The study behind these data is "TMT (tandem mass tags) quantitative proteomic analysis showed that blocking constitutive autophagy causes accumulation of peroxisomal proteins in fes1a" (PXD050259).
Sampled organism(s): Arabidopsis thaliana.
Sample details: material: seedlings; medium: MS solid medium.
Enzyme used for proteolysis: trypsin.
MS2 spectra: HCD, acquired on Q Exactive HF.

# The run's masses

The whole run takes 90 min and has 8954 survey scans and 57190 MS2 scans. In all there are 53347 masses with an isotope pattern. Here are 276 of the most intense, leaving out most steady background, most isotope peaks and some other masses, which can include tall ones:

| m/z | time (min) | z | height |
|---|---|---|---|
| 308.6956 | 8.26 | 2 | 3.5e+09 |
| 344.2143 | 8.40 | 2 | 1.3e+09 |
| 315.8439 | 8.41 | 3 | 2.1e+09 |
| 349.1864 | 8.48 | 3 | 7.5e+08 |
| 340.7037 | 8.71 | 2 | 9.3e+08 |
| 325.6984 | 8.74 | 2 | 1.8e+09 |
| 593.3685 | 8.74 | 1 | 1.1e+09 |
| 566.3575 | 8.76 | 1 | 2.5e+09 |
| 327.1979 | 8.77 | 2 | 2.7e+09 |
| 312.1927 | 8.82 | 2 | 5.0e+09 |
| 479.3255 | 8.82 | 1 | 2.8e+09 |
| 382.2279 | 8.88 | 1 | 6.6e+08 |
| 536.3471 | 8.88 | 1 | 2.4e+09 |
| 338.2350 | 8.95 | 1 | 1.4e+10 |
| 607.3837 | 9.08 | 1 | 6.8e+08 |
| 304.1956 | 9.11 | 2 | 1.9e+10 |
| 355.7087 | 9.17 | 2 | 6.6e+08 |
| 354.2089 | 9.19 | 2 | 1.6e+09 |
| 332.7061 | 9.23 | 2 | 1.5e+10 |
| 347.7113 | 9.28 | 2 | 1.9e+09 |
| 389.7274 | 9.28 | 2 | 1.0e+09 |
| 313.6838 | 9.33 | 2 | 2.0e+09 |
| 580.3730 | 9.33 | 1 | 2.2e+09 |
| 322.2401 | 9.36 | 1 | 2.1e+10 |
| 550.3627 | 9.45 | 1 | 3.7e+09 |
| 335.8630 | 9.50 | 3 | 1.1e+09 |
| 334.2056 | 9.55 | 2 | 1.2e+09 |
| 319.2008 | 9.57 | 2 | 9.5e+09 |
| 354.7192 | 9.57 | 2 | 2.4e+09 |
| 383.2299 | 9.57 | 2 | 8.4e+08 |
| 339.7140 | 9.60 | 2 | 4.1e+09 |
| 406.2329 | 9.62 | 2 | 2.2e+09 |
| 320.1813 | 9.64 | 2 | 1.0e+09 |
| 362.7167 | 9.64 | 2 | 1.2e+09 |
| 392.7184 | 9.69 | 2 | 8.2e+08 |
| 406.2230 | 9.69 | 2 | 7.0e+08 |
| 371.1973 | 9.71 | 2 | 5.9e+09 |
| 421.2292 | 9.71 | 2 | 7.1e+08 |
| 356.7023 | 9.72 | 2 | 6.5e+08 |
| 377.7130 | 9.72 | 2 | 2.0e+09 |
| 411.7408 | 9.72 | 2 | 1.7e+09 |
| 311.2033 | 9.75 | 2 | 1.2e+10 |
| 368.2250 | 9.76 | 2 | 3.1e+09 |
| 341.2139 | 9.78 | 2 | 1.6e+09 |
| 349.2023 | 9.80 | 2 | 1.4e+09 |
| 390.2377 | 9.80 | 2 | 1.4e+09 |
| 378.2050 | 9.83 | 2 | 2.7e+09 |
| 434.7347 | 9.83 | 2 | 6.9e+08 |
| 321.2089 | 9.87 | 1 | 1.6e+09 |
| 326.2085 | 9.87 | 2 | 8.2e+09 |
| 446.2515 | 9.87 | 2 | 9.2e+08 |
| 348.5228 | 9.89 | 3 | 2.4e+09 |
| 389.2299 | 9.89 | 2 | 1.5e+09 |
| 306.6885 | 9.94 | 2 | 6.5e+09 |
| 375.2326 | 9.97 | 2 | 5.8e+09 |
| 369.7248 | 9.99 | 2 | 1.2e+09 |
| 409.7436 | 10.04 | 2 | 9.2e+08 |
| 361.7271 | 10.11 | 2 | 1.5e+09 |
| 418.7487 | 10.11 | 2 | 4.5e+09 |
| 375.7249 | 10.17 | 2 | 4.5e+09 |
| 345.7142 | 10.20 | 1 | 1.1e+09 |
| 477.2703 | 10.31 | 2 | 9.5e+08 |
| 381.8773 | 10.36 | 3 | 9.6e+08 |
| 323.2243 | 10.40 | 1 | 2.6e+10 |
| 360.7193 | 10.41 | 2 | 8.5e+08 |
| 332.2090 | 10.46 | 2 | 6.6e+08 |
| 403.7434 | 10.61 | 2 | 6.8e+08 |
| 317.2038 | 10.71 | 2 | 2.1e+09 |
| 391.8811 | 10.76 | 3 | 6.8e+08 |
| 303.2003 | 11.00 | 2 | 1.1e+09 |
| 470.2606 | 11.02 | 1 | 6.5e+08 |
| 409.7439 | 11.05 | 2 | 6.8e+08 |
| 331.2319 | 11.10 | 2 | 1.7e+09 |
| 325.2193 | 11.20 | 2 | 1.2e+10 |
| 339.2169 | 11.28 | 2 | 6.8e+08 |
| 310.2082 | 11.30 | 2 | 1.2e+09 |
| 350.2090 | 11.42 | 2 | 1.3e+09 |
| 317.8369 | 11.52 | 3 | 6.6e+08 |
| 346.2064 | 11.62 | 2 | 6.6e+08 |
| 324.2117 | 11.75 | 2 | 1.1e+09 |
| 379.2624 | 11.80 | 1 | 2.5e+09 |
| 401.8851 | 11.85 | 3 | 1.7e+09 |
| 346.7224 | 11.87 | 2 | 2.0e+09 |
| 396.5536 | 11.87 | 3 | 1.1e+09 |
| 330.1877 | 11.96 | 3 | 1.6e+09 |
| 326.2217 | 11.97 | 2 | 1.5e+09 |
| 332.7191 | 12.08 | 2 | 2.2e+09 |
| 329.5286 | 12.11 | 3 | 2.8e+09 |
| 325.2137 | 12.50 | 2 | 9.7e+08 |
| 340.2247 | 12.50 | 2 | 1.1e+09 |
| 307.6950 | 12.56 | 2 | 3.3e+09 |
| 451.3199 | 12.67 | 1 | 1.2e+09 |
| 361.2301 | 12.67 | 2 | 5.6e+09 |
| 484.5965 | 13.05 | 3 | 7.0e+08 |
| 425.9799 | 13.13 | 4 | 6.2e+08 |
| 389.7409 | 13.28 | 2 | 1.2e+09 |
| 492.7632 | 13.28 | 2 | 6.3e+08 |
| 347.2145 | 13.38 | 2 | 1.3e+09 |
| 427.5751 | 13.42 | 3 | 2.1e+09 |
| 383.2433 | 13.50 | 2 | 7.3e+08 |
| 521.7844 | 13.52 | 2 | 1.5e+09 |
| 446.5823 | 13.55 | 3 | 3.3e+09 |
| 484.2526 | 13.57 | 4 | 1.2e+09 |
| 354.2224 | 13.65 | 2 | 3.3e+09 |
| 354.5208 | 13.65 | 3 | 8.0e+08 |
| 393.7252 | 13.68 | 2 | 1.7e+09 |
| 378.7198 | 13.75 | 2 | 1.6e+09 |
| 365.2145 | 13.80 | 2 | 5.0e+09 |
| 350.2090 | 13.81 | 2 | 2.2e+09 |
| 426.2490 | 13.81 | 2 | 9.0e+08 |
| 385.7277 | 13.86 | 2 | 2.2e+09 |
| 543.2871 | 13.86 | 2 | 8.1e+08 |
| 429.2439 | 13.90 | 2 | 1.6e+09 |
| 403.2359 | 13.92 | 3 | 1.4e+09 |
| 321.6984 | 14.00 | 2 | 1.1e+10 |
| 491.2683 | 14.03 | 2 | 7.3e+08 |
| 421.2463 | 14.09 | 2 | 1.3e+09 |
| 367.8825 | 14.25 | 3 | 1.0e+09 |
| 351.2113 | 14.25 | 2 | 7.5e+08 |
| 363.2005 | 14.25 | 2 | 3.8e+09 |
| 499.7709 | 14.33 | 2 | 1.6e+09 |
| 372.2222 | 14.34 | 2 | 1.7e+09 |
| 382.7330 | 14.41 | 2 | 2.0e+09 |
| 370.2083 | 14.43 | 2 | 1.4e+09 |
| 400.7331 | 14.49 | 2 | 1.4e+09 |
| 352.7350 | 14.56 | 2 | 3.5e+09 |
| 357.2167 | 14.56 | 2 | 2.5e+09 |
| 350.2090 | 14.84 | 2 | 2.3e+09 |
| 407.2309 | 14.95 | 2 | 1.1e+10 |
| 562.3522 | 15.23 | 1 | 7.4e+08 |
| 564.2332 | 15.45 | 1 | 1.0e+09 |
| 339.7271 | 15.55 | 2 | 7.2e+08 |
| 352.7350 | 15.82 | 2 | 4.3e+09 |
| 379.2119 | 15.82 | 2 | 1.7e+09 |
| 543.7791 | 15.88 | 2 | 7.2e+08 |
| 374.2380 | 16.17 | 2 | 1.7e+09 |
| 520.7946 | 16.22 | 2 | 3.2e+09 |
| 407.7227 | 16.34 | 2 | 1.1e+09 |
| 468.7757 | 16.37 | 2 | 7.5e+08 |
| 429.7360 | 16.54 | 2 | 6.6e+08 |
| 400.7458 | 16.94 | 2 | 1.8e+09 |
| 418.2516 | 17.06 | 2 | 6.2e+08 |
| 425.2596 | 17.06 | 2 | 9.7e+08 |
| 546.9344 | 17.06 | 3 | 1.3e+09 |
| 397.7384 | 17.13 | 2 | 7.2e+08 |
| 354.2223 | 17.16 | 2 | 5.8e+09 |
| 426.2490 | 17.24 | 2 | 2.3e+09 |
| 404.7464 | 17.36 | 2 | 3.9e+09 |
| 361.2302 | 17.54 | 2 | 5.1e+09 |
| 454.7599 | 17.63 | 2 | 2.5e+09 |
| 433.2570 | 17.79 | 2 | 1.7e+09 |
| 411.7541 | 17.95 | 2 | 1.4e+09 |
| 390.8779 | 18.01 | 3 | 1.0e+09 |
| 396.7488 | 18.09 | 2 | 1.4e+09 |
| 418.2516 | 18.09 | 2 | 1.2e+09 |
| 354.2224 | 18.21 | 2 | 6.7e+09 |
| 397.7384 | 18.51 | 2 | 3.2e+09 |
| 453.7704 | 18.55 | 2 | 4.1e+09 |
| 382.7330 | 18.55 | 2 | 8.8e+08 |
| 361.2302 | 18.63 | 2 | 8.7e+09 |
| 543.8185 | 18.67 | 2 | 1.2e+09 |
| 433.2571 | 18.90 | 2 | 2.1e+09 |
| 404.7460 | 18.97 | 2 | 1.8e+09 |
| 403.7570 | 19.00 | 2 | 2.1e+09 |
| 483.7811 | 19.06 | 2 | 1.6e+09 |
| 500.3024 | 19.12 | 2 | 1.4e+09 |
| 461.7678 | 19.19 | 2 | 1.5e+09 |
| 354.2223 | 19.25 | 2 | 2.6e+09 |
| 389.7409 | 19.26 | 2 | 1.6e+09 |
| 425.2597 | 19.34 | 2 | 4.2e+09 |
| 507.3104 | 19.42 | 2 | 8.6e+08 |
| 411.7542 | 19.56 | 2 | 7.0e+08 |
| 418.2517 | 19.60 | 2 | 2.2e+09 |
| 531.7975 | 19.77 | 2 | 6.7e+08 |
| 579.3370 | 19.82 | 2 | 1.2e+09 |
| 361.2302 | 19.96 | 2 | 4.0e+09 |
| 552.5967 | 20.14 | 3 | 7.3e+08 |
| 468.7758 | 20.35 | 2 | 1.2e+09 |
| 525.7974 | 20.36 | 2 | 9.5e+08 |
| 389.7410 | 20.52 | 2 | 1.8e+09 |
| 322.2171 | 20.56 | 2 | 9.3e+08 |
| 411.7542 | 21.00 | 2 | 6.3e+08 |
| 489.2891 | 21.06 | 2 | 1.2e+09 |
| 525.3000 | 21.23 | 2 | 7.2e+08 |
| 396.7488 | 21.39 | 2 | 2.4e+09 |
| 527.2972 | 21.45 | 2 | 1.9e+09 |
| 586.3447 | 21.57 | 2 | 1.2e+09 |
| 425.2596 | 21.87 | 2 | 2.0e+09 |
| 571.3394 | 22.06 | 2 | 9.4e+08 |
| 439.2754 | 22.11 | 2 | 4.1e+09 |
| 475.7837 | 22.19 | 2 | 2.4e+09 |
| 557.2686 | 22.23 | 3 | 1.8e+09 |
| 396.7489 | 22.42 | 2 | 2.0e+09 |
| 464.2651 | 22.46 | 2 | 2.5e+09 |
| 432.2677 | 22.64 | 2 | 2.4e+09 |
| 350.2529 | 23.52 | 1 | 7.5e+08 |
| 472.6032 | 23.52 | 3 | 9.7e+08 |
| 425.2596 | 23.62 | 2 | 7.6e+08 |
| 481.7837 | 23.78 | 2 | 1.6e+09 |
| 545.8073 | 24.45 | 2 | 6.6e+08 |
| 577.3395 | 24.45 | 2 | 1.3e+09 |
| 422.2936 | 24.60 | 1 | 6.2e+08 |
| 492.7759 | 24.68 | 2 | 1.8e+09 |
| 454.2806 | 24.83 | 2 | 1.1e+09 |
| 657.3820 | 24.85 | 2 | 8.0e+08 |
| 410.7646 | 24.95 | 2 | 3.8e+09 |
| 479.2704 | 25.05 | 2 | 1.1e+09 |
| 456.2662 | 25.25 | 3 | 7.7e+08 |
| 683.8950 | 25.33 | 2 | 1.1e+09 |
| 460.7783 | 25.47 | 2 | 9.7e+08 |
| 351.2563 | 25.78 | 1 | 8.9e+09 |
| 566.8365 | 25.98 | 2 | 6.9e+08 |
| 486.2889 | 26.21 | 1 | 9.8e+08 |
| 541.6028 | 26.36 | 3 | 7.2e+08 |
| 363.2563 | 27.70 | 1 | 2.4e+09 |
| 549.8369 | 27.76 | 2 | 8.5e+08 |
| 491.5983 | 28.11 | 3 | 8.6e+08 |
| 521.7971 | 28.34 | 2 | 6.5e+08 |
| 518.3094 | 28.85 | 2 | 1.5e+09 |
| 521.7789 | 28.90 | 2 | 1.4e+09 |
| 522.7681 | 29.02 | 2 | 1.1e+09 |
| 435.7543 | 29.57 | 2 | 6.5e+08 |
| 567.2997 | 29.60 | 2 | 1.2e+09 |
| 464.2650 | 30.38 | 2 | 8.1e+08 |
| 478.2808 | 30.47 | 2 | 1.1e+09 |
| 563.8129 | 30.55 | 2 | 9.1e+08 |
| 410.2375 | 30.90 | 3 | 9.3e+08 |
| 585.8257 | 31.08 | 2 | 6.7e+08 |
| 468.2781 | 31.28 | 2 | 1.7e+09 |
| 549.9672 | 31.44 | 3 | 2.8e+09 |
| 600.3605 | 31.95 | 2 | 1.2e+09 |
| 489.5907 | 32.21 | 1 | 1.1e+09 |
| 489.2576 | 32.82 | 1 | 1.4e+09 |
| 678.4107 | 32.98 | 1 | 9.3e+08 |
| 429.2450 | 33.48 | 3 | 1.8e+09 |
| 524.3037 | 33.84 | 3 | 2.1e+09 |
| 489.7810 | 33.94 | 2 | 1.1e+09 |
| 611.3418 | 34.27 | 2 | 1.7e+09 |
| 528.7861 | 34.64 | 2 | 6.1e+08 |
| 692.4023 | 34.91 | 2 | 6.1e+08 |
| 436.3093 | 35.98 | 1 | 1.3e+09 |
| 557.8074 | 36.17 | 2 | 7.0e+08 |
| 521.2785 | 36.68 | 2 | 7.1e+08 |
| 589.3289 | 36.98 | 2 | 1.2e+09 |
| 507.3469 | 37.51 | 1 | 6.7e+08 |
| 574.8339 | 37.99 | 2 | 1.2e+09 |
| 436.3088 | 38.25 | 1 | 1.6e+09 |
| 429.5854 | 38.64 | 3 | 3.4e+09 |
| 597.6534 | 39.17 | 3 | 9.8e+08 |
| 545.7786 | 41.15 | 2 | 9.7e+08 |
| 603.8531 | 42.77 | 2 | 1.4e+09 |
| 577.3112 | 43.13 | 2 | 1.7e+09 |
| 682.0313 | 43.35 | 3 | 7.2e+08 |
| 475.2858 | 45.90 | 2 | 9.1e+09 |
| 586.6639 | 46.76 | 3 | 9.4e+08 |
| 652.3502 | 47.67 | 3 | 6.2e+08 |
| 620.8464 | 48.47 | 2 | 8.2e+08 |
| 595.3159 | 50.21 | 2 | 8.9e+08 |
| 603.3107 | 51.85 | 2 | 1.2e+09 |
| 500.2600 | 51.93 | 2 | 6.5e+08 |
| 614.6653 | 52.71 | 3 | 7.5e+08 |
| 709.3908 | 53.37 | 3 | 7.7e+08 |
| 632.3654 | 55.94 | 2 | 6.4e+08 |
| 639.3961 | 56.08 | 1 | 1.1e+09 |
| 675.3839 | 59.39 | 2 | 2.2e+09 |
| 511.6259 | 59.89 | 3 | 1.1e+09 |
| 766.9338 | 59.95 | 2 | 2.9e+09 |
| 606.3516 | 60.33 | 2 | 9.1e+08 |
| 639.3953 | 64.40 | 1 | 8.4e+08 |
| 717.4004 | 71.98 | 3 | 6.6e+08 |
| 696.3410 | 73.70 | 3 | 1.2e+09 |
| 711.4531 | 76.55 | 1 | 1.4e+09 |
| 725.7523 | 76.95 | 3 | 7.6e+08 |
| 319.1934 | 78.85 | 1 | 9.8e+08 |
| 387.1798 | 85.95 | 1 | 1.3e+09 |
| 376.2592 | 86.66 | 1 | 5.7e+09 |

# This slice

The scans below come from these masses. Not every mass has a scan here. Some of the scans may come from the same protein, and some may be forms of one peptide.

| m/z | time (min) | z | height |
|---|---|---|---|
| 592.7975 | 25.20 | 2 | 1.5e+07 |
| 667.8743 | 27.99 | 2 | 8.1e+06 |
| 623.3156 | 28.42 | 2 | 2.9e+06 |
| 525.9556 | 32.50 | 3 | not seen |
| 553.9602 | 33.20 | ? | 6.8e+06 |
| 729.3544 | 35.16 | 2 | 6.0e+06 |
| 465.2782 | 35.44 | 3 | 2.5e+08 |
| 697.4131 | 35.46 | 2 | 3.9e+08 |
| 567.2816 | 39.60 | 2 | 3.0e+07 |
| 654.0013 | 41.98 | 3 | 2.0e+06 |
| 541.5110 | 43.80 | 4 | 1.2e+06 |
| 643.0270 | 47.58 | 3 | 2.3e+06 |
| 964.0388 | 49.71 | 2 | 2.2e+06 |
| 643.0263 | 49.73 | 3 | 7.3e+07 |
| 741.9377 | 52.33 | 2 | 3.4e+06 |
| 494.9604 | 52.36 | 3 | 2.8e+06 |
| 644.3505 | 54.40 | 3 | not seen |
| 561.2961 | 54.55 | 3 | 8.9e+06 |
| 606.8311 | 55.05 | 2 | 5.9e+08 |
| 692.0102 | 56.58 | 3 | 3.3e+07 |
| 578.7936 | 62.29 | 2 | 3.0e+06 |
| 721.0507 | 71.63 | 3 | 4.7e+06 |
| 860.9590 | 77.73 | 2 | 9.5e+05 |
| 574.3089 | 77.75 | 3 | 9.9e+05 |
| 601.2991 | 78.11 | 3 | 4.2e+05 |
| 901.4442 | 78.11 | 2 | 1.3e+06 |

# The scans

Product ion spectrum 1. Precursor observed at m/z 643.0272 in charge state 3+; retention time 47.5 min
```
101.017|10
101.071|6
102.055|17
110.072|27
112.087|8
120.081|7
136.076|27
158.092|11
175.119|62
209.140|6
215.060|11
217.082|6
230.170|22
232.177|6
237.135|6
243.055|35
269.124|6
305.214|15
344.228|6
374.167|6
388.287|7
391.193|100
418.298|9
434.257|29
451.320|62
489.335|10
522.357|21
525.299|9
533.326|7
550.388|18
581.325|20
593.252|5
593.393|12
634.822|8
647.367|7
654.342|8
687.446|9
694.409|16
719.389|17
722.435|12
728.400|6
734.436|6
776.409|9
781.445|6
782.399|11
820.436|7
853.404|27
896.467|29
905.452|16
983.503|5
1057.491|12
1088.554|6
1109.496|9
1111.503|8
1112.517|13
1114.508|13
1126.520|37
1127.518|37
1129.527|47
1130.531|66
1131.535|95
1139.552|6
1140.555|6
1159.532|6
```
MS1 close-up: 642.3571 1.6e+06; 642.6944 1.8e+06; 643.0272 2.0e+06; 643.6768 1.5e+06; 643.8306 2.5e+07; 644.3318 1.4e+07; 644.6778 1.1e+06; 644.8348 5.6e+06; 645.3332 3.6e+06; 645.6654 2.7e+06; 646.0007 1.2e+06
Peaks accounted for:
  101.071 imm(Q)
  102.055 imm(E)
  305.214 cleaved tag
  418.298 b(1)
  451.320 y(1)
  489.335 b(2)
  522.357 y(2)
  593.393 y(3)
  719.389 b(4)
  722.435 y(4)
  820.436 b(5)
  1088.554 b(8)-H2O
Assignment: [TMTpro]-LADDTQGTVEAAK[TMTpro] - probable, 90%
Looks chimeric with: [TMTpro]-EFLSDSER/2 at m/z 643.83, with y(1) 175.119, y(3) 391.193, b(2) 581.325, y(5) 593.252, b(3) 694.409, b(4) 781.445, y(7) 853.404, b(5) 896.467, b(6) 983.503

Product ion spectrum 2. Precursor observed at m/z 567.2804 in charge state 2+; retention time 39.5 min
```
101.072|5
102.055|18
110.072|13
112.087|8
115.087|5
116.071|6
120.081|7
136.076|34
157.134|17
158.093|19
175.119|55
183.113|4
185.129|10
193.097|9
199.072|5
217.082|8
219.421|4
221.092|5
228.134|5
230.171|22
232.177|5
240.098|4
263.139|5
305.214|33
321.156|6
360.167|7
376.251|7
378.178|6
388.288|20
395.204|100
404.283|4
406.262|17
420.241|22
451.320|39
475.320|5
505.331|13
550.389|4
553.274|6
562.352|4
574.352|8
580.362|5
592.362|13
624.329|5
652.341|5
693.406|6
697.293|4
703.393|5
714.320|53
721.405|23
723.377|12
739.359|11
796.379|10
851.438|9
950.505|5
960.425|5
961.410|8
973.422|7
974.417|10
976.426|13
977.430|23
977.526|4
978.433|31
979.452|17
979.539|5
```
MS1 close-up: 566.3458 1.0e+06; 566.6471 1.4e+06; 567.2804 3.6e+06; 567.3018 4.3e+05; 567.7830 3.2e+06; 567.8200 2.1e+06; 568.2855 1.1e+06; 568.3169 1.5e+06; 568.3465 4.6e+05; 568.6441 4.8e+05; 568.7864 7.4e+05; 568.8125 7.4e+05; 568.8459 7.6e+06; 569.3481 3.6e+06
Peaks accounted for:
  112.087 imm(R-NH3)
  120.081 imm(F)
  136.076 imm(Y)
  158.093 y(1)-NH3
  175.119 y(1)
  305.214 cleaved tag
  321.156 y(2)-NH3
  378.178 y(3)-NH3
  395.204 y(3)
  420.241 b(1)
  624.329 b(3)
  697.293 y(6)-NH3
  714.320 y(6)
  739.359 b(4)
  796.379 b(5)
Assignment: [TMTpro]-DFGDGYR - probable, 95%

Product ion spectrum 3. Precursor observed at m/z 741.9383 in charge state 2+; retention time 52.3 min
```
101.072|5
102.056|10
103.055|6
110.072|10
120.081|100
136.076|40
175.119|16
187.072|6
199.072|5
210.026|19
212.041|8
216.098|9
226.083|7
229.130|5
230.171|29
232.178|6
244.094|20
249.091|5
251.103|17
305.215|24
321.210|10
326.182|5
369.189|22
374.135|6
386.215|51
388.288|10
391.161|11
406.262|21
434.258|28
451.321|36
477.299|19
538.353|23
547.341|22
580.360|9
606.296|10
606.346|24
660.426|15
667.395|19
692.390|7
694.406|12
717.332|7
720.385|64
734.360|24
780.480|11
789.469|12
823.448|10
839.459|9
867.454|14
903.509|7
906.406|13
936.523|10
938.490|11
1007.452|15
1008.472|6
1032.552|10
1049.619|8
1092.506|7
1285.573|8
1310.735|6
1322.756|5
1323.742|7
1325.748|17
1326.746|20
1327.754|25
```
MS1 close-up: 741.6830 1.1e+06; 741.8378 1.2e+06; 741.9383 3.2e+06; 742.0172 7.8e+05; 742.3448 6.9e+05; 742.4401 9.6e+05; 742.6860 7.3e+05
Peaks accounted for:
  102.056 imm(E)
  305.215 cleaved tag
  406.262 a(1)
  434.258 b(1)
  451.321 y(1)
  547.341 b(2)
  580.360 y(2)
  660.426 b(3)
  694.406 y(3)
  789.469 b(4)
  823.448 y(4)
  903.509 b(5)
  1032.552 b(6)
  1049.619 y(6)
Assignment: [TMTpro]-ELLENEK[TMTpro] - confident, 99%

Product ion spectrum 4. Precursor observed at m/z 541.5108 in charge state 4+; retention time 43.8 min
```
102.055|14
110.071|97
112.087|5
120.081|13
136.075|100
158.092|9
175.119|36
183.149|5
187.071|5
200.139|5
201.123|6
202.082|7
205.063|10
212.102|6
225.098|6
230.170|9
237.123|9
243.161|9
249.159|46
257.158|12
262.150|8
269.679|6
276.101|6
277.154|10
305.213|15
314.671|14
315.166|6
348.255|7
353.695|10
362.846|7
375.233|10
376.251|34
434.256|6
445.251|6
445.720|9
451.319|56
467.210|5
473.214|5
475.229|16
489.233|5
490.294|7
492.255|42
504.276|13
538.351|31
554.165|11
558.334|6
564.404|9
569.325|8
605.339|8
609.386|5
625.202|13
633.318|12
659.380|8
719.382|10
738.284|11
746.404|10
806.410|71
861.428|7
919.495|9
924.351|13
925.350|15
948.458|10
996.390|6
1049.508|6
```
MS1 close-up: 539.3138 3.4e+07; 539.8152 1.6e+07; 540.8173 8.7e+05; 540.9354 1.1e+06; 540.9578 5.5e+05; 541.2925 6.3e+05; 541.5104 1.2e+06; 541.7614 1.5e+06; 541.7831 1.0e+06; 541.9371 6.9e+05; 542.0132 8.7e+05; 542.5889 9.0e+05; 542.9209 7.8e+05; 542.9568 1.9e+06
Peaks accounted for:
  102.055 imm(E)
  110.071 imm(H)
  112.087 imm(R-NH3)
  120.081 imm(F)
  158.092 y(1)-NH3
  175.119 y(1)
  257.158 b(2)(2+)
  262.150 y(2)
  305.213 cleaved tag
  314.671 b(3)(2+)
  348.255 a(1)
  375.233 y(3)
  376.251 b(1)
  445.720 b(5)(2+)
  473.214 b(10)(3+)
  489.233 b(6)(2+)
  504.276 y(4)
  633.318 y(5)
  746.404 y(6)
  861.428 y(7)
  948.458 y(8)
  1049.508 y(9)
Assignment: [TMTpro]-AHDFDSHTSDLEEISR - confident, 99%

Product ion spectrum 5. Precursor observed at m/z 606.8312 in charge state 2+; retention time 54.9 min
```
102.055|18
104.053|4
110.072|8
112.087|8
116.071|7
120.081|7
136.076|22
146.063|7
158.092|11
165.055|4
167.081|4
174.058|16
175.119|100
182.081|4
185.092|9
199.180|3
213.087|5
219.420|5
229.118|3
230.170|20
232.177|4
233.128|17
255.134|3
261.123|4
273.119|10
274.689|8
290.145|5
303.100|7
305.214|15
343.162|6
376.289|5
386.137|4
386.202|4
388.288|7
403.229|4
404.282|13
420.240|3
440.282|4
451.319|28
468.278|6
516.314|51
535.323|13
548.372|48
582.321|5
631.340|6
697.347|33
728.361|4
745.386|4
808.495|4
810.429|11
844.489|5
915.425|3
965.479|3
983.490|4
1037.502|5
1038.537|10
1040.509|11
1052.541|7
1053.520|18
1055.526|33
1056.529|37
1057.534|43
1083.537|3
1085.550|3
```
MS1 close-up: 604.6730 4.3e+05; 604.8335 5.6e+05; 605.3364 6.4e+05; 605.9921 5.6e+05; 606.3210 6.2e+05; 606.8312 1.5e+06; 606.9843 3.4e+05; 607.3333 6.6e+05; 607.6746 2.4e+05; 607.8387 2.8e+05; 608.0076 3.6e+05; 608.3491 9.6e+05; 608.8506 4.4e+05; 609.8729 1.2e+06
Peaks accounted for:
  112.087 imm(R-NH3)
  136.076 imm(Y)
  158.092 y(1)-NH3
  175.119 y(1)
  273.119 y(2)-NH3
  290.145 y(2)
  305.214 cleaved tag
  343.162 internal NDL
  386.202 y(3)-NH3
  403.229 y(3)
  440.282 a(1)
  468.278 b(1)
  516.314 y(4)
  582.321 b(2)
  631.340 y(5)
  697.347 b(3)
  728.361 y(6)-NH3
  745.386 y(6)
  810.429 b(4)
  1038.537 b(6)
Assignment: [TMTpro]-YNDLLDR - confident, 99%

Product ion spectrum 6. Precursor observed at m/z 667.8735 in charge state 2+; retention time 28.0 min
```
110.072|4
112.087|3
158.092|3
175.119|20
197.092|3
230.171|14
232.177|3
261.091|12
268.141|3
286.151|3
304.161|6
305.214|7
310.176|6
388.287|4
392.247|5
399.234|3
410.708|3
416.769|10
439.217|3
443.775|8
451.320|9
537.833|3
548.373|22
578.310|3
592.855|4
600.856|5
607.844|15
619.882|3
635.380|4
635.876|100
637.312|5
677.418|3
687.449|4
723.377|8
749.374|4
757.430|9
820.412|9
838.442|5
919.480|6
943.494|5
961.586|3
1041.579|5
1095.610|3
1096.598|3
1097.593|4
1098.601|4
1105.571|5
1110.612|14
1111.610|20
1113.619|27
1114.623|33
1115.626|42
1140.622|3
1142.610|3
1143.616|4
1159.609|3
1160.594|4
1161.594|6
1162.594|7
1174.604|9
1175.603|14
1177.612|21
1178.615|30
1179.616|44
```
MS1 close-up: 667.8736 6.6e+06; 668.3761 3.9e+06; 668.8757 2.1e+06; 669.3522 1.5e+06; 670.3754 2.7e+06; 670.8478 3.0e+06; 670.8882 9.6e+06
Peaks accounted for:
  112.087 imm(R-NH3)
  158.092 y(1)-NH3
  175.119 y(1)
  286.151 y(2)-NH3
  305.214 cleaved tag
  392.247 b(1)
  399.234 y(3)-NH3
  578.310 b(3)
  749.374 b(5)
  757.430 y(7)
  820.412 b(6)
  919.480 b(7)
  943.494 y(9)
  1142.610 b(9)-H2O
  1143.616 b(9)-H2O+i
Assignment: [TMTpro]-SGEGNAVLQR - probable, 90%

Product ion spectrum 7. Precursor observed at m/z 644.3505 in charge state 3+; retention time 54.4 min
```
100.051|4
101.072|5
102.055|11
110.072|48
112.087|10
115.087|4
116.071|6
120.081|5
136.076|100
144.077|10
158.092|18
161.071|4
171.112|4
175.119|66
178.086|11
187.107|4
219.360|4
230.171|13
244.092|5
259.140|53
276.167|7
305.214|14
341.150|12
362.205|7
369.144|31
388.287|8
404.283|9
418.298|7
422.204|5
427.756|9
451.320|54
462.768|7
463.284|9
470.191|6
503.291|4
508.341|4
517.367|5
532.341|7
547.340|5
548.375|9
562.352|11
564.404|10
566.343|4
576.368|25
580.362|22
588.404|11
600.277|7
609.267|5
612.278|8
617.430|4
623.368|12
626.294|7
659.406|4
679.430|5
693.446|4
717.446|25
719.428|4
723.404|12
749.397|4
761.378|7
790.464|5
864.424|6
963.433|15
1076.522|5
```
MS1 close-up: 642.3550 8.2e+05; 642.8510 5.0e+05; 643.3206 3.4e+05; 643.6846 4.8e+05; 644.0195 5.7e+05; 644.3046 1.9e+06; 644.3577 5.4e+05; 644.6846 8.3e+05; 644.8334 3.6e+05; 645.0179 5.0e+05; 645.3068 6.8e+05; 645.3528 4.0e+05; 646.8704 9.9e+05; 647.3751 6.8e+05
Peaks accounted for:
  102.055 imm(E)
  305.214 cleaved tag
  418.298 b(1)
  451.320 y(1)
  547.340 b(2)
  564.404 y(2)
  693.446 y(3)
  749.397 b(4)
  864.424 b(5)
Assignment: [TMTpro]-IESDDTSSVEIK[TMTpro] - probable, 90%

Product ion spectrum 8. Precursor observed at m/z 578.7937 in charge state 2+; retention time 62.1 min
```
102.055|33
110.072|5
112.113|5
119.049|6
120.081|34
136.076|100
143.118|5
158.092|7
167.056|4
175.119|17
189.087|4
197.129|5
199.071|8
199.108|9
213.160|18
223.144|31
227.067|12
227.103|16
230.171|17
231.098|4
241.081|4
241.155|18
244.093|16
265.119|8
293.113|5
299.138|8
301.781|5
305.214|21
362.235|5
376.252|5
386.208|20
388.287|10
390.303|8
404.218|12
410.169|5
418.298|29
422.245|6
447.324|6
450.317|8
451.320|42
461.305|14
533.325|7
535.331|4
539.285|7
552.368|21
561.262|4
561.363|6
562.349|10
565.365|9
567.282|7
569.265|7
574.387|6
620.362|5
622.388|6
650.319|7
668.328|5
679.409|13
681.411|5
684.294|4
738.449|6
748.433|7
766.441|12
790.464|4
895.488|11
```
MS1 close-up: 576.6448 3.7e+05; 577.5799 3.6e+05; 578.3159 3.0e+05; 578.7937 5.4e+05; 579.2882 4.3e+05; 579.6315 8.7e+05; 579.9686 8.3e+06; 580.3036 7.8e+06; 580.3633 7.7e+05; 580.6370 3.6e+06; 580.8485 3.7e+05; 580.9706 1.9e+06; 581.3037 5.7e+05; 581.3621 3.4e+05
Peaks accounted for:
  102.055 imm(E)
  120.081 imm(F)
  244.093 y(2)-H2O
  305.214 cleaved tag
  390.303 a(1)
  418.298 b(1)
  565.365 b(2)
  622.388 b(3)
  679.409 b(4)
  738.449 a(5)
  748.433 b(5)-H2O
  766.441 b(5)
  895.488 b(6)
Assignment: [TMTpro]-LFGGSEEN - likely, 70%; other - unlikely, 30%

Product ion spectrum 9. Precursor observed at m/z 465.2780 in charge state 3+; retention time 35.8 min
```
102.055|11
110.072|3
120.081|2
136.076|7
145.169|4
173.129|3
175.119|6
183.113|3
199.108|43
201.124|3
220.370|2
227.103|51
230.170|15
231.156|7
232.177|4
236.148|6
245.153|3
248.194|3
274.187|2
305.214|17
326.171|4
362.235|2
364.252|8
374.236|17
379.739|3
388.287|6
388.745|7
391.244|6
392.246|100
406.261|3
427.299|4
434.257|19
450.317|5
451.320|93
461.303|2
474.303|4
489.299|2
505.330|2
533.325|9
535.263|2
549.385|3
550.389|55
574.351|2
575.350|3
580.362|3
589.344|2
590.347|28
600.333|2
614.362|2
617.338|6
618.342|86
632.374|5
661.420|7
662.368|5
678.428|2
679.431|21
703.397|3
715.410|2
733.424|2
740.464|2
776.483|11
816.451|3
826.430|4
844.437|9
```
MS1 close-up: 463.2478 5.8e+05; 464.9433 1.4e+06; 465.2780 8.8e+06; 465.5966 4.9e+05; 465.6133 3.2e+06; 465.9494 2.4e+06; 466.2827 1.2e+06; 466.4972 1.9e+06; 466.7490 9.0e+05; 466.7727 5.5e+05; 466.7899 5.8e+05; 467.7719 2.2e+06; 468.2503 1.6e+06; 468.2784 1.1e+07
Peaks accounted for:
  102.055 imm(E)
  199.108 internal PE-CO
  227.103 internal PE
  305.214 cleaved tag
  326.171 internal PEV
  364.252 a(1)
  379.739 y(4)-H2O(2+)
  388.745 y(4)(2+)
  392.246 b(1)
  451.320 y(1)
  461.303 a(2)
  489.299 b(2)
  550.389 y(2)
  590.347 a(3)
  600.333 b(3)-H2O
  618.342 b(3)
  661.420 y(3)-H2O
  679.431 y(3)
  776.483 y(4)
  826.430 b(5)-H2O
  844.437 b(5)
Assignment: [TMTpro]-SPEPEVK[TMTpro] - confident, 99%

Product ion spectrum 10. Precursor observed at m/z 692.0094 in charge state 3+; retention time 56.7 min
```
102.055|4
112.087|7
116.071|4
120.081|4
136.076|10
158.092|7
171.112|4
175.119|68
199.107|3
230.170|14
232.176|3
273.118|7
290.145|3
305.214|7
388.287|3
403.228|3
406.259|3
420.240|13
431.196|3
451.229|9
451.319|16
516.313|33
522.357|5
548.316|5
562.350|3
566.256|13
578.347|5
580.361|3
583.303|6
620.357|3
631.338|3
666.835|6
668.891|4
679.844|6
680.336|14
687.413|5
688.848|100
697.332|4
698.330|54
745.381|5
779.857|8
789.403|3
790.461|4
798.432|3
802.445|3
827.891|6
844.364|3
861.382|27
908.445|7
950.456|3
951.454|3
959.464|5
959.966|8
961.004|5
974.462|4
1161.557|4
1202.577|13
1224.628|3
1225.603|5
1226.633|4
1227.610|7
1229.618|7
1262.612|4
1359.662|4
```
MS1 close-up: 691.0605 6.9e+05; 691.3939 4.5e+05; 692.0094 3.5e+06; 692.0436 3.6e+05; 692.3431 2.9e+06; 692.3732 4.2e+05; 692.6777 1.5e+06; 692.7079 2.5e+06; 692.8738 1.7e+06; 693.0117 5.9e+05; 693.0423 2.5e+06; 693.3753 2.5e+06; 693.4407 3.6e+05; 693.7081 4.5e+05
Compared with scan 5, this peptide measures about 861.36 Da heavier. The peaks in common include that scan's y(1), y(2), y(3), y(4), y(5) and y(6).
Peaks accounted for:
  112.087 imm(R-NH3)
  136.076 imm(Y)
  158.092 y(1)-NH3
  171.112 internal PT-CO
  175.119 y(1)
  199.107 internal PT
  273.118 y(2)-NH3
  290.145 y(2)
  305.214 cleaved tag
  403.228 y(3)
  420.240 b(1)
  516.313 y(4)
  583.303 b(2)
  631.338 y(5)
  679.844 y(11)-H2O(2+)
  680.336 y(11)-NH3(2+)
  688.848 y(11)(2+)
  698.330 b(3)
  745.381 y(6)
  779.857 b(10)(2+)
  827.891 y(13)(2+)
  908.445 y(7)
  950.456 b(13)(2+)
  1161.557 y(9)-NH3
  1262.612 y(10)-NH3
  1359.662 y(11)-NH3
Assignment: [TMTpro]-DYDPTNRYNDLLDR - confident, 99%

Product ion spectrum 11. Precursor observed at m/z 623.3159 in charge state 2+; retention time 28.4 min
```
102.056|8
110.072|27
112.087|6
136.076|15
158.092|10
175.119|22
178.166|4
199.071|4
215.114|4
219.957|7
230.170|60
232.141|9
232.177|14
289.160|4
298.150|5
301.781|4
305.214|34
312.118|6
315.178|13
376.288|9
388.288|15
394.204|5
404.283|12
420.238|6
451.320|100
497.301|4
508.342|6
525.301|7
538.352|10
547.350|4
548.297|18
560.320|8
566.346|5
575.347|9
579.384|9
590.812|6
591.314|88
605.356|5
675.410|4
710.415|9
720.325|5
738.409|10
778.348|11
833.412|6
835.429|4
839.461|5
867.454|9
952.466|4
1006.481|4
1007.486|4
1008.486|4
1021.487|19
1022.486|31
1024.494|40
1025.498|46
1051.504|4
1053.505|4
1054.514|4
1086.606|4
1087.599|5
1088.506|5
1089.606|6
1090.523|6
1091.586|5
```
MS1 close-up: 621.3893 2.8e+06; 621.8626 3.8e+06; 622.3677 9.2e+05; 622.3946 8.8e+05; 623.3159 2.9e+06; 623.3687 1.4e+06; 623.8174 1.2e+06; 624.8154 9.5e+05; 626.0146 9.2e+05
Peaks accounted for:
  102.056 imm(E)
  112.087 imm(R-NH3)
  136.076 imm(Y)
  158.092 y(1)-NH3
  175.119 y(1)
  215.114 y(2)-NH3
  232.141 y(2)
  305.214 cleaved tag
  315.178 y(3)-CH4SO
  376.288 a(1)
  404.283 b(1)
  547.350 a(3)
  575.347 b(3)
  591.314 parent-CH4SO(2+)
  710.415 a(4)
  738.409 b(4)
  778.348 y(7)-CH4SO
  839.461 a(5)
  867.454 b(5)
  1053.505 b(7)-H2O
  1054.514 b(7)-H2O+i
Assignment: [TMTpro]-VGNYEM[Oxidation]GR - probable, 90%

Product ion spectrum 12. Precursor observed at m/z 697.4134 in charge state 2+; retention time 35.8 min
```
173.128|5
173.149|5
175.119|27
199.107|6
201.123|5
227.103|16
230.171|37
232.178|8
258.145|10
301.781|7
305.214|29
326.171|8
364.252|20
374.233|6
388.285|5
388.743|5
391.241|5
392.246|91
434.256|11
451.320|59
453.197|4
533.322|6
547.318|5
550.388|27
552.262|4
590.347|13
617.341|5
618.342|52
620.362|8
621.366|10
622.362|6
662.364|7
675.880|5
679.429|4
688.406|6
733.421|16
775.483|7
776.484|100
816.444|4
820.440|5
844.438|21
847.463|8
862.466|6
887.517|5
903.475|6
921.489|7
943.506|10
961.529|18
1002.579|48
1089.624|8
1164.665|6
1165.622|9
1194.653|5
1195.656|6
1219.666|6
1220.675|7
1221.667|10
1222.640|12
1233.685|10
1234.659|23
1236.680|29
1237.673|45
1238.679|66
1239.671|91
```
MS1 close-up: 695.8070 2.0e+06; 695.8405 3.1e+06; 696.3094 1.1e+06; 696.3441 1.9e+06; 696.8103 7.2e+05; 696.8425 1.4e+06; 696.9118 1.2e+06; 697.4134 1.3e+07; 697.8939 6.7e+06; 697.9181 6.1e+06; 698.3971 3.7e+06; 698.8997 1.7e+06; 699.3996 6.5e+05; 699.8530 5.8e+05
Same neutral mass as scan 9, in a different charge state and at about the same time. Recurring here: scan 9's b(1), b(3), b(5), y(1), y(2), y(3), y(4) and y(4)(2+).
Peaks accounted for:
  199.107 internal PE-CO
  227.103 internal PE
  305.214 cleaved tag
  326.171 internal PEV
  364.252 a(1)
  388.743 y(4)(2+)
  392.246 b(1)
  451.320 y(1)
  453.197 internal PEPE
  550.388 y(2)
  552.262 internal PEPEV
  590.347 a(3)
  618.342 b(3)
  679.429 y(3)
  688.406 parent-H2O(2+)
  776.484 y(4)
  816.444 a(5)
  844.438 b(5)
  887.517 y(5)-H2O
  943.506 b(6)
  1002.579 y(6)
Assignment: [TMTpro]-SPEPEVK[TMTpro] - probable, 90%

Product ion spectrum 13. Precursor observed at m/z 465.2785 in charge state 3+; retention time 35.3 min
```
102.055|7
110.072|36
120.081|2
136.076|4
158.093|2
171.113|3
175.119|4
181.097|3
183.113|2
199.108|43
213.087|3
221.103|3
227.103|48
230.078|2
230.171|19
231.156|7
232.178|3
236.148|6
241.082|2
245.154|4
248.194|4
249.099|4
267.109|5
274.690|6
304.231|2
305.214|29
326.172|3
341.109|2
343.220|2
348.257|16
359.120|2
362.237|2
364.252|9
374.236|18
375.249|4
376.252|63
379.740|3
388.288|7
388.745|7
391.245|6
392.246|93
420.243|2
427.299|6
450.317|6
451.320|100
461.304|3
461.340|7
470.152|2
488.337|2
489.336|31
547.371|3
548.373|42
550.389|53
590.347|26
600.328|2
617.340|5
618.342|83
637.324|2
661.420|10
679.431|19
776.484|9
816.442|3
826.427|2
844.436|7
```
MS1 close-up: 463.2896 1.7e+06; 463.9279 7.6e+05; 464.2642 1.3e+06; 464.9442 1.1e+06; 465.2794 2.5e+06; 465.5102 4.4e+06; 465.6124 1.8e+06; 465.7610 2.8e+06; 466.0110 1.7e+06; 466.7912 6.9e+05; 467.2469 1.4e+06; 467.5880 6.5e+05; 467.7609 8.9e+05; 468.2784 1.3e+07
The same neutral mass as scan 12, in a different charge state. Recurring here: scan 12's b(1), b(3), b(5), y(1), y(2), y(3), y(4) and y(4)(2+).
Peaks accounted for:
  102.055 imm(E)
  199.108 internal PE-CO
  227.103 internal PE
  305.214 cleaved tag
  326.172 internal PEV
  364.252 a(1)
  379.740 y(4)-H2O(2+)
  388.745 y(4)(2+)
  392.246 b(1)
  451.320 y(1)
  461.304 a(2)
  550.389 y(2)
  590.347 a(3)
  600.328 b(3)-H2O
  618.342 b(3)
  661.420 y(3)-H2O
  679.431 y(3)
  776.484 y(4)
  816.442 a(5)
  826.427 b(5)-H2O
  844.436 b(5)
Assignment: [TMTpro]-SPEPEVK[TMTpro] - confident, 98%

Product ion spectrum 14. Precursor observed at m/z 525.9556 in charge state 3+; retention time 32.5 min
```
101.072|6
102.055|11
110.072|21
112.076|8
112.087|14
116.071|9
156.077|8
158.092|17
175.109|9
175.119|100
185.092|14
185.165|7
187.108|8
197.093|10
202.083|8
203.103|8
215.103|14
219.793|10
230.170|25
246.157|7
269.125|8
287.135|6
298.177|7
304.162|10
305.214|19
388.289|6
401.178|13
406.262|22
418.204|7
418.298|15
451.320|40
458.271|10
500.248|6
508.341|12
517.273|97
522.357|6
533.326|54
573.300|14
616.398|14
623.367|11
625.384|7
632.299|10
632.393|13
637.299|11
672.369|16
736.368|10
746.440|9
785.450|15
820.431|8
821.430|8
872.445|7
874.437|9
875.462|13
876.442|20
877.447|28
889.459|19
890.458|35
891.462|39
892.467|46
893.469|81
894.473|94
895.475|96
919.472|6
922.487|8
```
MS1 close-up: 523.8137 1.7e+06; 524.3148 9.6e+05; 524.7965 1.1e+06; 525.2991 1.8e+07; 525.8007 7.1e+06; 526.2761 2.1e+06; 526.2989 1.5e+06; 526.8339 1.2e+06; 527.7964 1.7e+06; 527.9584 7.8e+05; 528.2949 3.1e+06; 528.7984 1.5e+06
Peaks accounted for: none
Assignment: none found

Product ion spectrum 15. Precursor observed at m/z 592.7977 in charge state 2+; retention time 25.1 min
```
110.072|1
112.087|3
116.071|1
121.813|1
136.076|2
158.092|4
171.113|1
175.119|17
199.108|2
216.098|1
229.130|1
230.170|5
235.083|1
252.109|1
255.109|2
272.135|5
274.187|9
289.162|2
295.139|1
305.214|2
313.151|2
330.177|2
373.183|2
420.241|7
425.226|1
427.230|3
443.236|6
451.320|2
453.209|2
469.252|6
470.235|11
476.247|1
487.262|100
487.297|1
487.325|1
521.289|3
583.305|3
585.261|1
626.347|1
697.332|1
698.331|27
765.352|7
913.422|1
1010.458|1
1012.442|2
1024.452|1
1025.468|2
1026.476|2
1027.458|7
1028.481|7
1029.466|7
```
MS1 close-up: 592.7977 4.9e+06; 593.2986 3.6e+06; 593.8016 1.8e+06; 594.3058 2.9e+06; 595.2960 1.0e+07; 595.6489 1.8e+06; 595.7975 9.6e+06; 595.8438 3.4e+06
Relative to scan 10, the neutral mass is about 889.43 Da lighter. Recurring here: scan 10's b(1), b(2), b(3) and y(1).
Peaks accounted for:
  112.087 imm(R-NH3)
  136.076 imm(Y)
  158.092 y(1)-NH3
  171.113 internal PT-CO
  175.119 y(1)
  199.108 internal PT
  216.098 internal TN
  272.135 y(2)-NH3
  289.162 y(2)
  295.139 internal PTN-H2O
  305.214 cleaved tag
  313.151 internal PTN
  373.183 y(3)-NH3
  420.241 b(1)
  469.252 y(4)-H2O
  470.235 y(4)-NH3
  487.262 y(4)
  583.305 b(2)
  585.261 y(5)-NH3
  698.331 b(3)
  765.352 y(6)
Assignment: [TMTpro]-DYDPTNR - probable, 95%

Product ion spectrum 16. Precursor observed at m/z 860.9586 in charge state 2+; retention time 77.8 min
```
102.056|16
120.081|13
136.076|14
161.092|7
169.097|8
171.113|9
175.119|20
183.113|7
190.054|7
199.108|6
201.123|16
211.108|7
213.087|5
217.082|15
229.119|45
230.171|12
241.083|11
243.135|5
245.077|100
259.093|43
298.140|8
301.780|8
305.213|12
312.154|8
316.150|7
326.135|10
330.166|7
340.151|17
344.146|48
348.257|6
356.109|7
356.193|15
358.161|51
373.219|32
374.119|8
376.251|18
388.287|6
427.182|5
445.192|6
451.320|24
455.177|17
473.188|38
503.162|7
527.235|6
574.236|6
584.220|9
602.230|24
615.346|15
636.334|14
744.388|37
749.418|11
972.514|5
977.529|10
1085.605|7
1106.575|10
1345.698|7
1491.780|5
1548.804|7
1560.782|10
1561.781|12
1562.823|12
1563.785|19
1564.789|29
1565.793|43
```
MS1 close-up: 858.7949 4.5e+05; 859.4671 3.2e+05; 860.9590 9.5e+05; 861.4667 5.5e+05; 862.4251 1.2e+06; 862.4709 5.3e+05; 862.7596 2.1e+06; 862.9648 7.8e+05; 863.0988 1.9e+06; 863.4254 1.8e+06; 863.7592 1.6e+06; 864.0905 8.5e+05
Peaks accounted for:
  102.056 imm(E)
  175.119 y(1)
  305.213 cleaved tag
  348.257 a(1)
  356.193 y(3)-NH3
  373.219 y(3)
  376.251 b(1)
  615.346 y(5)
  636.334 b(3)
  744.388 y(6)
  749.418 b(4)
  977.529 b(6)
  1106.575 b(7)
Assignment: [TMTpro]-AMELIDELEPTR - confident, 99%

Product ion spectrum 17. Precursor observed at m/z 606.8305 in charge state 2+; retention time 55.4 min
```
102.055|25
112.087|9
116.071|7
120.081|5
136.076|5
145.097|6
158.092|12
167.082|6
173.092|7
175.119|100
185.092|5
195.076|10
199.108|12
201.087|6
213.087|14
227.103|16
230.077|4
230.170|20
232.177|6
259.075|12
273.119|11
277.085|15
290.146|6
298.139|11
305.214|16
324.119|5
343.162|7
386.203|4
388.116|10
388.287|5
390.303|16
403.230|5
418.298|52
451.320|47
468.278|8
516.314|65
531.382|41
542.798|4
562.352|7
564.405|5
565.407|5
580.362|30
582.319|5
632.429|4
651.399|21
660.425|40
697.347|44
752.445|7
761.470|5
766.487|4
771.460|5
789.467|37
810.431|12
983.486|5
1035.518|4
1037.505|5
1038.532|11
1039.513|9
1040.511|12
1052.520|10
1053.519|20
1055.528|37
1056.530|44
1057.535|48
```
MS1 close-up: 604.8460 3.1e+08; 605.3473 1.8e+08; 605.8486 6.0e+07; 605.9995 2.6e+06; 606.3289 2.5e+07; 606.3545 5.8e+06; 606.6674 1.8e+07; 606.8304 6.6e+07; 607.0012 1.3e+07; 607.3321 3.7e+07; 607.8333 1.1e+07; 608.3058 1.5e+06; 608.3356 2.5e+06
Same precursor as scan 5. Recurring here: scan 5's b(1), b(2), b(3), b(4), y(1), y(2), y(3) and y(4).
Peaks accounted for:
  112.087 imm(R-NH3)
  136.076 imm(Y)
  158.092 y(1)-NH3
  175.119 y(1)
  273.119 y(2)-NH3
  290.146 y(2)
  305.214 cleaved tag
  343.162 internal NDL
  386.203 y(3)-NH3
  403.230 y(3)
  468.278 b(1)
  516.314 y(4)
  582.319 b(2)
  697.347 b(3)
  810.431 b(4)
Assignment: [TMTpro]-YNDLLDR - confident, 99%
Looks chimeric with: [TMTpro]-ILEEM[Oxidation]ETAEK[TMTpro]/3 at m/z 606.33, with y(1) 451.320, b(2) 531.382, y(2) 580.362, y(3) 651.399, b(3) 660.425, y(4) 752.445, b(4) 789.467

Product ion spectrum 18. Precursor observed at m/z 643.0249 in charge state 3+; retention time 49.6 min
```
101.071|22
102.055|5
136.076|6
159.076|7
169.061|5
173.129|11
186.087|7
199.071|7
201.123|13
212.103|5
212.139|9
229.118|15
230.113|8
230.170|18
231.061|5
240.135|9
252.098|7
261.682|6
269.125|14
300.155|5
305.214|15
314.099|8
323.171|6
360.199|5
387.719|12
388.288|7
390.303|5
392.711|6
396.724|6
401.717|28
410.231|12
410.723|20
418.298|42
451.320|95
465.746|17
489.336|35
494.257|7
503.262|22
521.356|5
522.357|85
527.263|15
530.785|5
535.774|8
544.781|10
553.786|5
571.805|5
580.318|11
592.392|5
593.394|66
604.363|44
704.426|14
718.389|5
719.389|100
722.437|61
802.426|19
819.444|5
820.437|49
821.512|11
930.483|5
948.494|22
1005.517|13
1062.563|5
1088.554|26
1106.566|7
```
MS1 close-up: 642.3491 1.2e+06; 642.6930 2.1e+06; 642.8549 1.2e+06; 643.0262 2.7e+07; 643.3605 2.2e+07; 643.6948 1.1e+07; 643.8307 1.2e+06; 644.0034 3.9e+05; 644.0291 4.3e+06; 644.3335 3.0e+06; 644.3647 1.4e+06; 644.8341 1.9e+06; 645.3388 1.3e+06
The same precursor as scan 1, but 2 min later. The peaks in common include that scan's b(1), b(2), b(4), b(5), y(1), y(2), y(3) and y(4).
Peaks accounted for:
  101.071 imm(Q)
  102.055 imm(E)
  159.076 internal GT
  173.129 internal TV-CO
  186.087 internal QG
  201.123 internal TV
  212.103 internal TQ-H2O
  229.118 internal VE
  230.113 internal TQ
  231.061 internal DD
  261.682 y(2)(2+)
  300.155 internal VEA
  305.214 cleaved tag
  390.303 a(1)
  418.298 b(1)
  451.320 y(1)
  489.336 b(2)
  522.357 y(2)
  593.394 y(3)
  604.363 b(3)
  704.426 y(4)-H2O
  719.389 b(4)
  722.437 y(4)
  802.426 b(5)-H2O
  820.437 b(5)
  821.512 y(5)
  930.483 b(6)-H2O
  948.494 b(6)
  1005.517 b(7)
  1088.554 b(8)-H2O
  1106.566 b(8)
Assignment: [TMTpro]-LADDTQGTVEAAK[TMTpro] - confident, 99%

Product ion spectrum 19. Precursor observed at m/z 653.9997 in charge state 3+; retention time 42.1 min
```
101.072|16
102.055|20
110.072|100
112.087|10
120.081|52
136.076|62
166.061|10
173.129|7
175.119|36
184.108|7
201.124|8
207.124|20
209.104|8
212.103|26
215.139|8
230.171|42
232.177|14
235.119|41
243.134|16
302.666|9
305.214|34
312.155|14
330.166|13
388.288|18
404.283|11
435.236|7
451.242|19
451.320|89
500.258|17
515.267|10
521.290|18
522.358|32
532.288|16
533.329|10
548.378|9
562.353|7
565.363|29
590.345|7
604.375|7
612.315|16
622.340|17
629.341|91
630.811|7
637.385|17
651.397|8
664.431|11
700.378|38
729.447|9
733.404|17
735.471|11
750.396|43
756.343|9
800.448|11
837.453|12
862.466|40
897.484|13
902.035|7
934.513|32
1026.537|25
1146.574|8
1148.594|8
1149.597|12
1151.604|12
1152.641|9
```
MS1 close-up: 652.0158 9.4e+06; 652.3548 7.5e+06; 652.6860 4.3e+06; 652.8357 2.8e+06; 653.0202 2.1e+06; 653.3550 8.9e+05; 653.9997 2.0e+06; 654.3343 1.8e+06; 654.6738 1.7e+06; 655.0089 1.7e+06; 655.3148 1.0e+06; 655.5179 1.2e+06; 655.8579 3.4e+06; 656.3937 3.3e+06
Peaks accounted for:
  101.072 imm(Q)
  102.055 imm(E)
  110.072 imm(H)
  112.087 imm(R-NH3)
  120.081 imm(F)
  136.076 imm(Y)
  175.119 y(1)
  305.214 cleaved tag
  435.236 y(3)
  515.267 y(4)-NH3
  521.290 b(2)
  532.288 y(4)
  612.315 y(5)-NH3
  622.340 b(3)
  629.341 y(5)
  630.811 b(8)(2+)
  700.378 y(6)
  750.396 b(4)
Assignment: [TMTpro]-SETQFEPHAPPPYR - confident, 99%

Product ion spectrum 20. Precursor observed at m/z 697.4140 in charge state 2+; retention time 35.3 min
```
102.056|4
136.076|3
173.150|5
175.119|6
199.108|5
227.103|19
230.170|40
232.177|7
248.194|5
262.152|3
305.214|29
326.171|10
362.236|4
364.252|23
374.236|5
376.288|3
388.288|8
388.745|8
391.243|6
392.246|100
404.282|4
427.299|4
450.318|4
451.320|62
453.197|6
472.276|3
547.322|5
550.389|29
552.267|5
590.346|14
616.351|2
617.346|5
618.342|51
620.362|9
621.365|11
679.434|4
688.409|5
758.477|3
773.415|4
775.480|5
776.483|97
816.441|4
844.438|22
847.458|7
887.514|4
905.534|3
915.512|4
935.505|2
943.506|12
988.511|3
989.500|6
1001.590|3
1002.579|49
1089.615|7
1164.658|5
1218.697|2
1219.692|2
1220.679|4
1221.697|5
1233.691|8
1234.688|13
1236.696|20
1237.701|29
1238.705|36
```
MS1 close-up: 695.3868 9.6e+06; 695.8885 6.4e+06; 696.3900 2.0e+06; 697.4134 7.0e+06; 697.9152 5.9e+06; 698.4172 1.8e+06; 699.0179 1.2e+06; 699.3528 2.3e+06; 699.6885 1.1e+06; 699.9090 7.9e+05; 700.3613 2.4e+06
The same neutral mass as scan 13, at another charge and at about the same time. Shared peaks include that scan's b(1), b(3), b(5), y(1), y(2), y(3), y(4) and y(4)(2+).
Peaks accounted for:
  102.056 imm(E)
  199.108 internal PE-CO
  227.103 internal PE
  305.214 cleaved tag
  326.171 internal PEV
  364.252 a(1)
  388.745 y(4)(2+)
  392.246 b(1)
  451.320 y(1)
  453.197 internal PEPE
  550.389 y(2)
  552.267 internal PEPEV
  590.346 a(3)
  618.342 b(3)
  679.434 y(3)
  688.409 parent-H2O(2+)
  758.477 y(4)-H2O
  776.483 y(4)
  816.441 a(5)
  844.438 b(5)
  887.514 y(5)-H2O
  905.534 y(5)
  915.512 a(6)
  943.506 b(6)
  1002.579 y(6)
Assignment: [TMTpro]-SPEPEVK[TMTpro] - confident, 99%

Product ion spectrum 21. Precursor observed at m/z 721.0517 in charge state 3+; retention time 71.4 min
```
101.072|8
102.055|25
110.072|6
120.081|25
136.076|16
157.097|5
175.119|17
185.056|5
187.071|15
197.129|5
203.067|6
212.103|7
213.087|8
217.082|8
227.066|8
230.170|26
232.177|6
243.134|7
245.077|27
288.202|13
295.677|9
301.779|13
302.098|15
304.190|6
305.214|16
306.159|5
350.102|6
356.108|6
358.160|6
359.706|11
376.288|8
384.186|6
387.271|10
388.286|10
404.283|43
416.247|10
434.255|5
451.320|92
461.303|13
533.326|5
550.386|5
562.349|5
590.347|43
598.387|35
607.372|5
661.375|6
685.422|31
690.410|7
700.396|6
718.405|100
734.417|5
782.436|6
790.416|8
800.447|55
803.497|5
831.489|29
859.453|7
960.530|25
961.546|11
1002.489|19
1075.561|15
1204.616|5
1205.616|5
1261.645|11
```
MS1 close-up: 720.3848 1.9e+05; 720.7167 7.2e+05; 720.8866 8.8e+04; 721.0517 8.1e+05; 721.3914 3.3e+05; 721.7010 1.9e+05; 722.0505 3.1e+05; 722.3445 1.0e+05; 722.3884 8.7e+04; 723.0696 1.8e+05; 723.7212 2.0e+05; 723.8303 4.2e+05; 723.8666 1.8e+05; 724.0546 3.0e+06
Peaks accounted for:
  101.072 imm(Q)
  102.055 imm(E)
  120.081 imm(F)
  157.097 internal GV
  185.056 internal DS-H2O
  187.071 internal GE
  203.067 internal DS
  217.082 internal ED-CO
  227.066 internal ED-H2O
  243.134 internal LE
  245.077 internal ED
  302.098 internal DEG
  305.214 cleaved tag
  358.160 internal LED
  376.288 a(1)
  404.283 b(1)
  451.320 y(1)
  461.303 b(2)
  562.349 a(3)
  590.347 b(3)
  598.387 y(2)
  685.422 y(3)
  690.410 a(4)
  700.396 b(4)-H2O
  718.405 b(4)
  782.436 y(4)-H2O
  800.447 y(4)
  803.497 a(5)
  831.489 b(5)
  960.530 b(6)
  1075.561 b(7)
Assignment: [TMTpro]-VGEQLEDEGVDSFK[TMTpro] with an M+1 precursor - confident, 99%

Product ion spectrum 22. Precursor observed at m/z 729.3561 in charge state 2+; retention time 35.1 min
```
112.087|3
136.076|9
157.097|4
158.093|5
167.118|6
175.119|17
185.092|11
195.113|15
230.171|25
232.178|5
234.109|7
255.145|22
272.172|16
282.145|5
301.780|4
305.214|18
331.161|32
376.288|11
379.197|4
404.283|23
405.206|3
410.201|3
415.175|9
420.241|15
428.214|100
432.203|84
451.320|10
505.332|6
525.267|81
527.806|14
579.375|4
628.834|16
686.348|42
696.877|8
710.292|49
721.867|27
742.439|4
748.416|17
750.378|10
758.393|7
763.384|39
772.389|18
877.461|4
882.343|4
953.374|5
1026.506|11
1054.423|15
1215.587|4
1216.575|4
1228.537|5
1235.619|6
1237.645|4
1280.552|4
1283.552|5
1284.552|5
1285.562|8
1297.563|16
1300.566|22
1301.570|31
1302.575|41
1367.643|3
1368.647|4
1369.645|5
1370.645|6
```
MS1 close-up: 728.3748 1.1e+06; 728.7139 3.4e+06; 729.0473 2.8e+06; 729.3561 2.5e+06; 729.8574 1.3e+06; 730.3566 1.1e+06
Peaks accounted for:
  112.087 imm(R-NH3)
  136.076 imm(Y)
  158.093 y(1)-NH3
  175.119 y(1)
  255.145 y(2)-NH3
  272.172 y(2)
  305.214 cleaved tag
  376.288 a(1)
  404.283 b(1)
  415.175 y(3)-NH3
  432.203 y(3)
  505.332 b(2)
  710.292 y(5)
  748.416 b(5)
  882.343 y(7)
  953.374 y(8)
  1026.506 b(7)
  1054.423 y(9)
Assignment: [TMTpro]-VTAGDYDC[Carbamidomethyl]PR - confident, 99%

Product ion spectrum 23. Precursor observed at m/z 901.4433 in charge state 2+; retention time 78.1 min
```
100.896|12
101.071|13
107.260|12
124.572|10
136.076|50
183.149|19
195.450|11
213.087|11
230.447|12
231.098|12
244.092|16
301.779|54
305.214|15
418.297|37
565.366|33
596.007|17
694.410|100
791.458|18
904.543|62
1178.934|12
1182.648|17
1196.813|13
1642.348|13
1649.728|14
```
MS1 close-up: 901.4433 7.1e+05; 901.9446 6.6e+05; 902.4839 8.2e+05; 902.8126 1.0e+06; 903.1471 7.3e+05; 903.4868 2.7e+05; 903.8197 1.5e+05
Peaks accounted for:
  101.071 imm(Q)
  136.076 imm(Y)
  213.087 internal TE-H2O
  231.098 internal TE
  244.092 y(3)-H2O
  305.214 cleaved tag
  418.297 b(1)
  565.366 b(2)
  694.410 b(3)
  791.458 b(4)
  904.543 b(5)
  1182.648 b(7)
Assignment: [TMTpro]-LFEPIYDQTEGAD - confident, 99%

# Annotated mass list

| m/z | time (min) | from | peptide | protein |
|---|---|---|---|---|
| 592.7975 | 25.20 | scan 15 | [TMTpro]-DYDPTNR | psaA |
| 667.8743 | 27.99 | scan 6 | [TMTpro]-SGEGNAVLQR | SG1 |
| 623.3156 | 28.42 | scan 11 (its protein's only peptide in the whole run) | [TMTpro]-VGNYEM[Oxidation]GR | CIPK9 (rests on one peptide) |
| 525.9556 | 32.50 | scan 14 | unknown | - |
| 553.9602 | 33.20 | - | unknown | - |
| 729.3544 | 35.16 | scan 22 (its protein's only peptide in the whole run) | [TMTpro]-VTAGDYDC[Carbamidomethyl]PR | hypothetical protein (A0A7G2EDV1) (rests on one peptide) |
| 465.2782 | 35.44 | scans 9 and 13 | [TMTpro]-SPEPEVK[TMTpro] | psaA |
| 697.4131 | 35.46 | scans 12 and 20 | [TMTpro]-SPEPEVK[TMTpro] | psaA |
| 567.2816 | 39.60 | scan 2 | [TMTpro]-DFGDGYR | EULS3 |
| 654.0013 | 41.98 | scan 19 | [TMTpro]-SETQFEPHAPPPYR | EULS3 |
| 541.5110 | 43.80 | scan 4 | [TMTpro]-AHDFDSHTSDLEEISR | psaA |
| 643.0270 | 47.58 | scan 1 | [TMTpro]-LADDTQGTVEAAK[TMTpro] | Transaldolase (A0A654G0W2) |
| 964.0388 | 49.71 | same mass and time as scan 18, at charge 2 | [TMTpro]-LADDTQGTVEAAK[TMTpro] | Transaldolase (A0A654G0W2) |
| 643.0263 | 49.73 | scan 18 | [TMTpro]-LADDTQGTVEAAK[TMTpro] | Transaldolase (A0A654G0W2) |
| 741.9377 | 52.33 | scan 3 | [TMTpro]-ELLENEK[TMTpro] | ASA1 |
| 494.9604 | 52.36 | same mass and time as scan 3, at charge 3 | [TMTpro]-ELLENEK[TMTpro] | ASA1 |
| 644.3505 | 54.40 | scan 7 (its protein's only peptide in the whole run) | [TMTpro]-IESDDTSSVEIK[TMTpro] | Molybdopterin synthase sulfur carrier subunit (A0A7G2EWZ4) (rests on one peptide) |
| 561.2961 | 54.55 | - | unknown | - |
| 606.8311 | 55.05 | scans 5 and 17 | [TMTpro]-YNDLLDR | psaA |
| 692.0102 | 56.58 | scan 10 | [TMTpro]-DYDPTNRYNDLLDR | psaA |
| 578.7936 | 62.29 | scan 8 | [TMTpro]-LFGGSEEN (uncertain) | SG1, if the peptide is right |
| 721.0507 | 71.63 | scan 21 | [TMTpro]-VGEQLEDEGVDSFK[TMTpro] with an M+1 precursor | Transaldolase (A0A654G0W2) |
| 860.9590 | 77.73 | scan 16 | [TMTpro]-AMELIDELEPTR | ASA1 |
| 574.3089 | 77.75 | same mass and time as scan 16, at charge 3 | [TMTpro]-AMELIDELEPTR | ASA1 |
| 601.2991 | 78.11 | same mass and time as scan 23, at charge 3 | [TMTpro]-LFEPIYDQTEGAD | Transaldolase (A0A654G0W2) |
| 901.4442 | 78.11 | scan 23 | [TMTpro]-LFEPIYDQTEGAD | Transaldolase (A0A654G0W2) |

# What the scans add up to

- Scans 1, 18, 21 and 23: 3 peptides of Transaldolase (AN1_LOCUS22108, A0A654G0W2). These scans cover residues 160-172, 183-195 and 403-416 of its 438 residues.
- Scans 2 and 19: 2 peptides of Ricin B-like lectin EULS3 (EULS3, Q945P1). These scans cover residues 61-74 and 263-269 of its 317 residues.
- Scans 3 and 16: 2 peptides of Anthranilate synthase alpha subunit 1, chloroplastic (ASA1, P32068). These scans cover residues 408-414 and 491-502 of its 595 residues.
- Scans 4, 5, 9, 10, 12, 13, 15, 17 and 20: 5 peptides of Photosystem I P700 chlorophyll a apoprotein A1 (psaA, P56766). These scans cover residues 5-11, 53-68 and 413-426 of its 750 residues.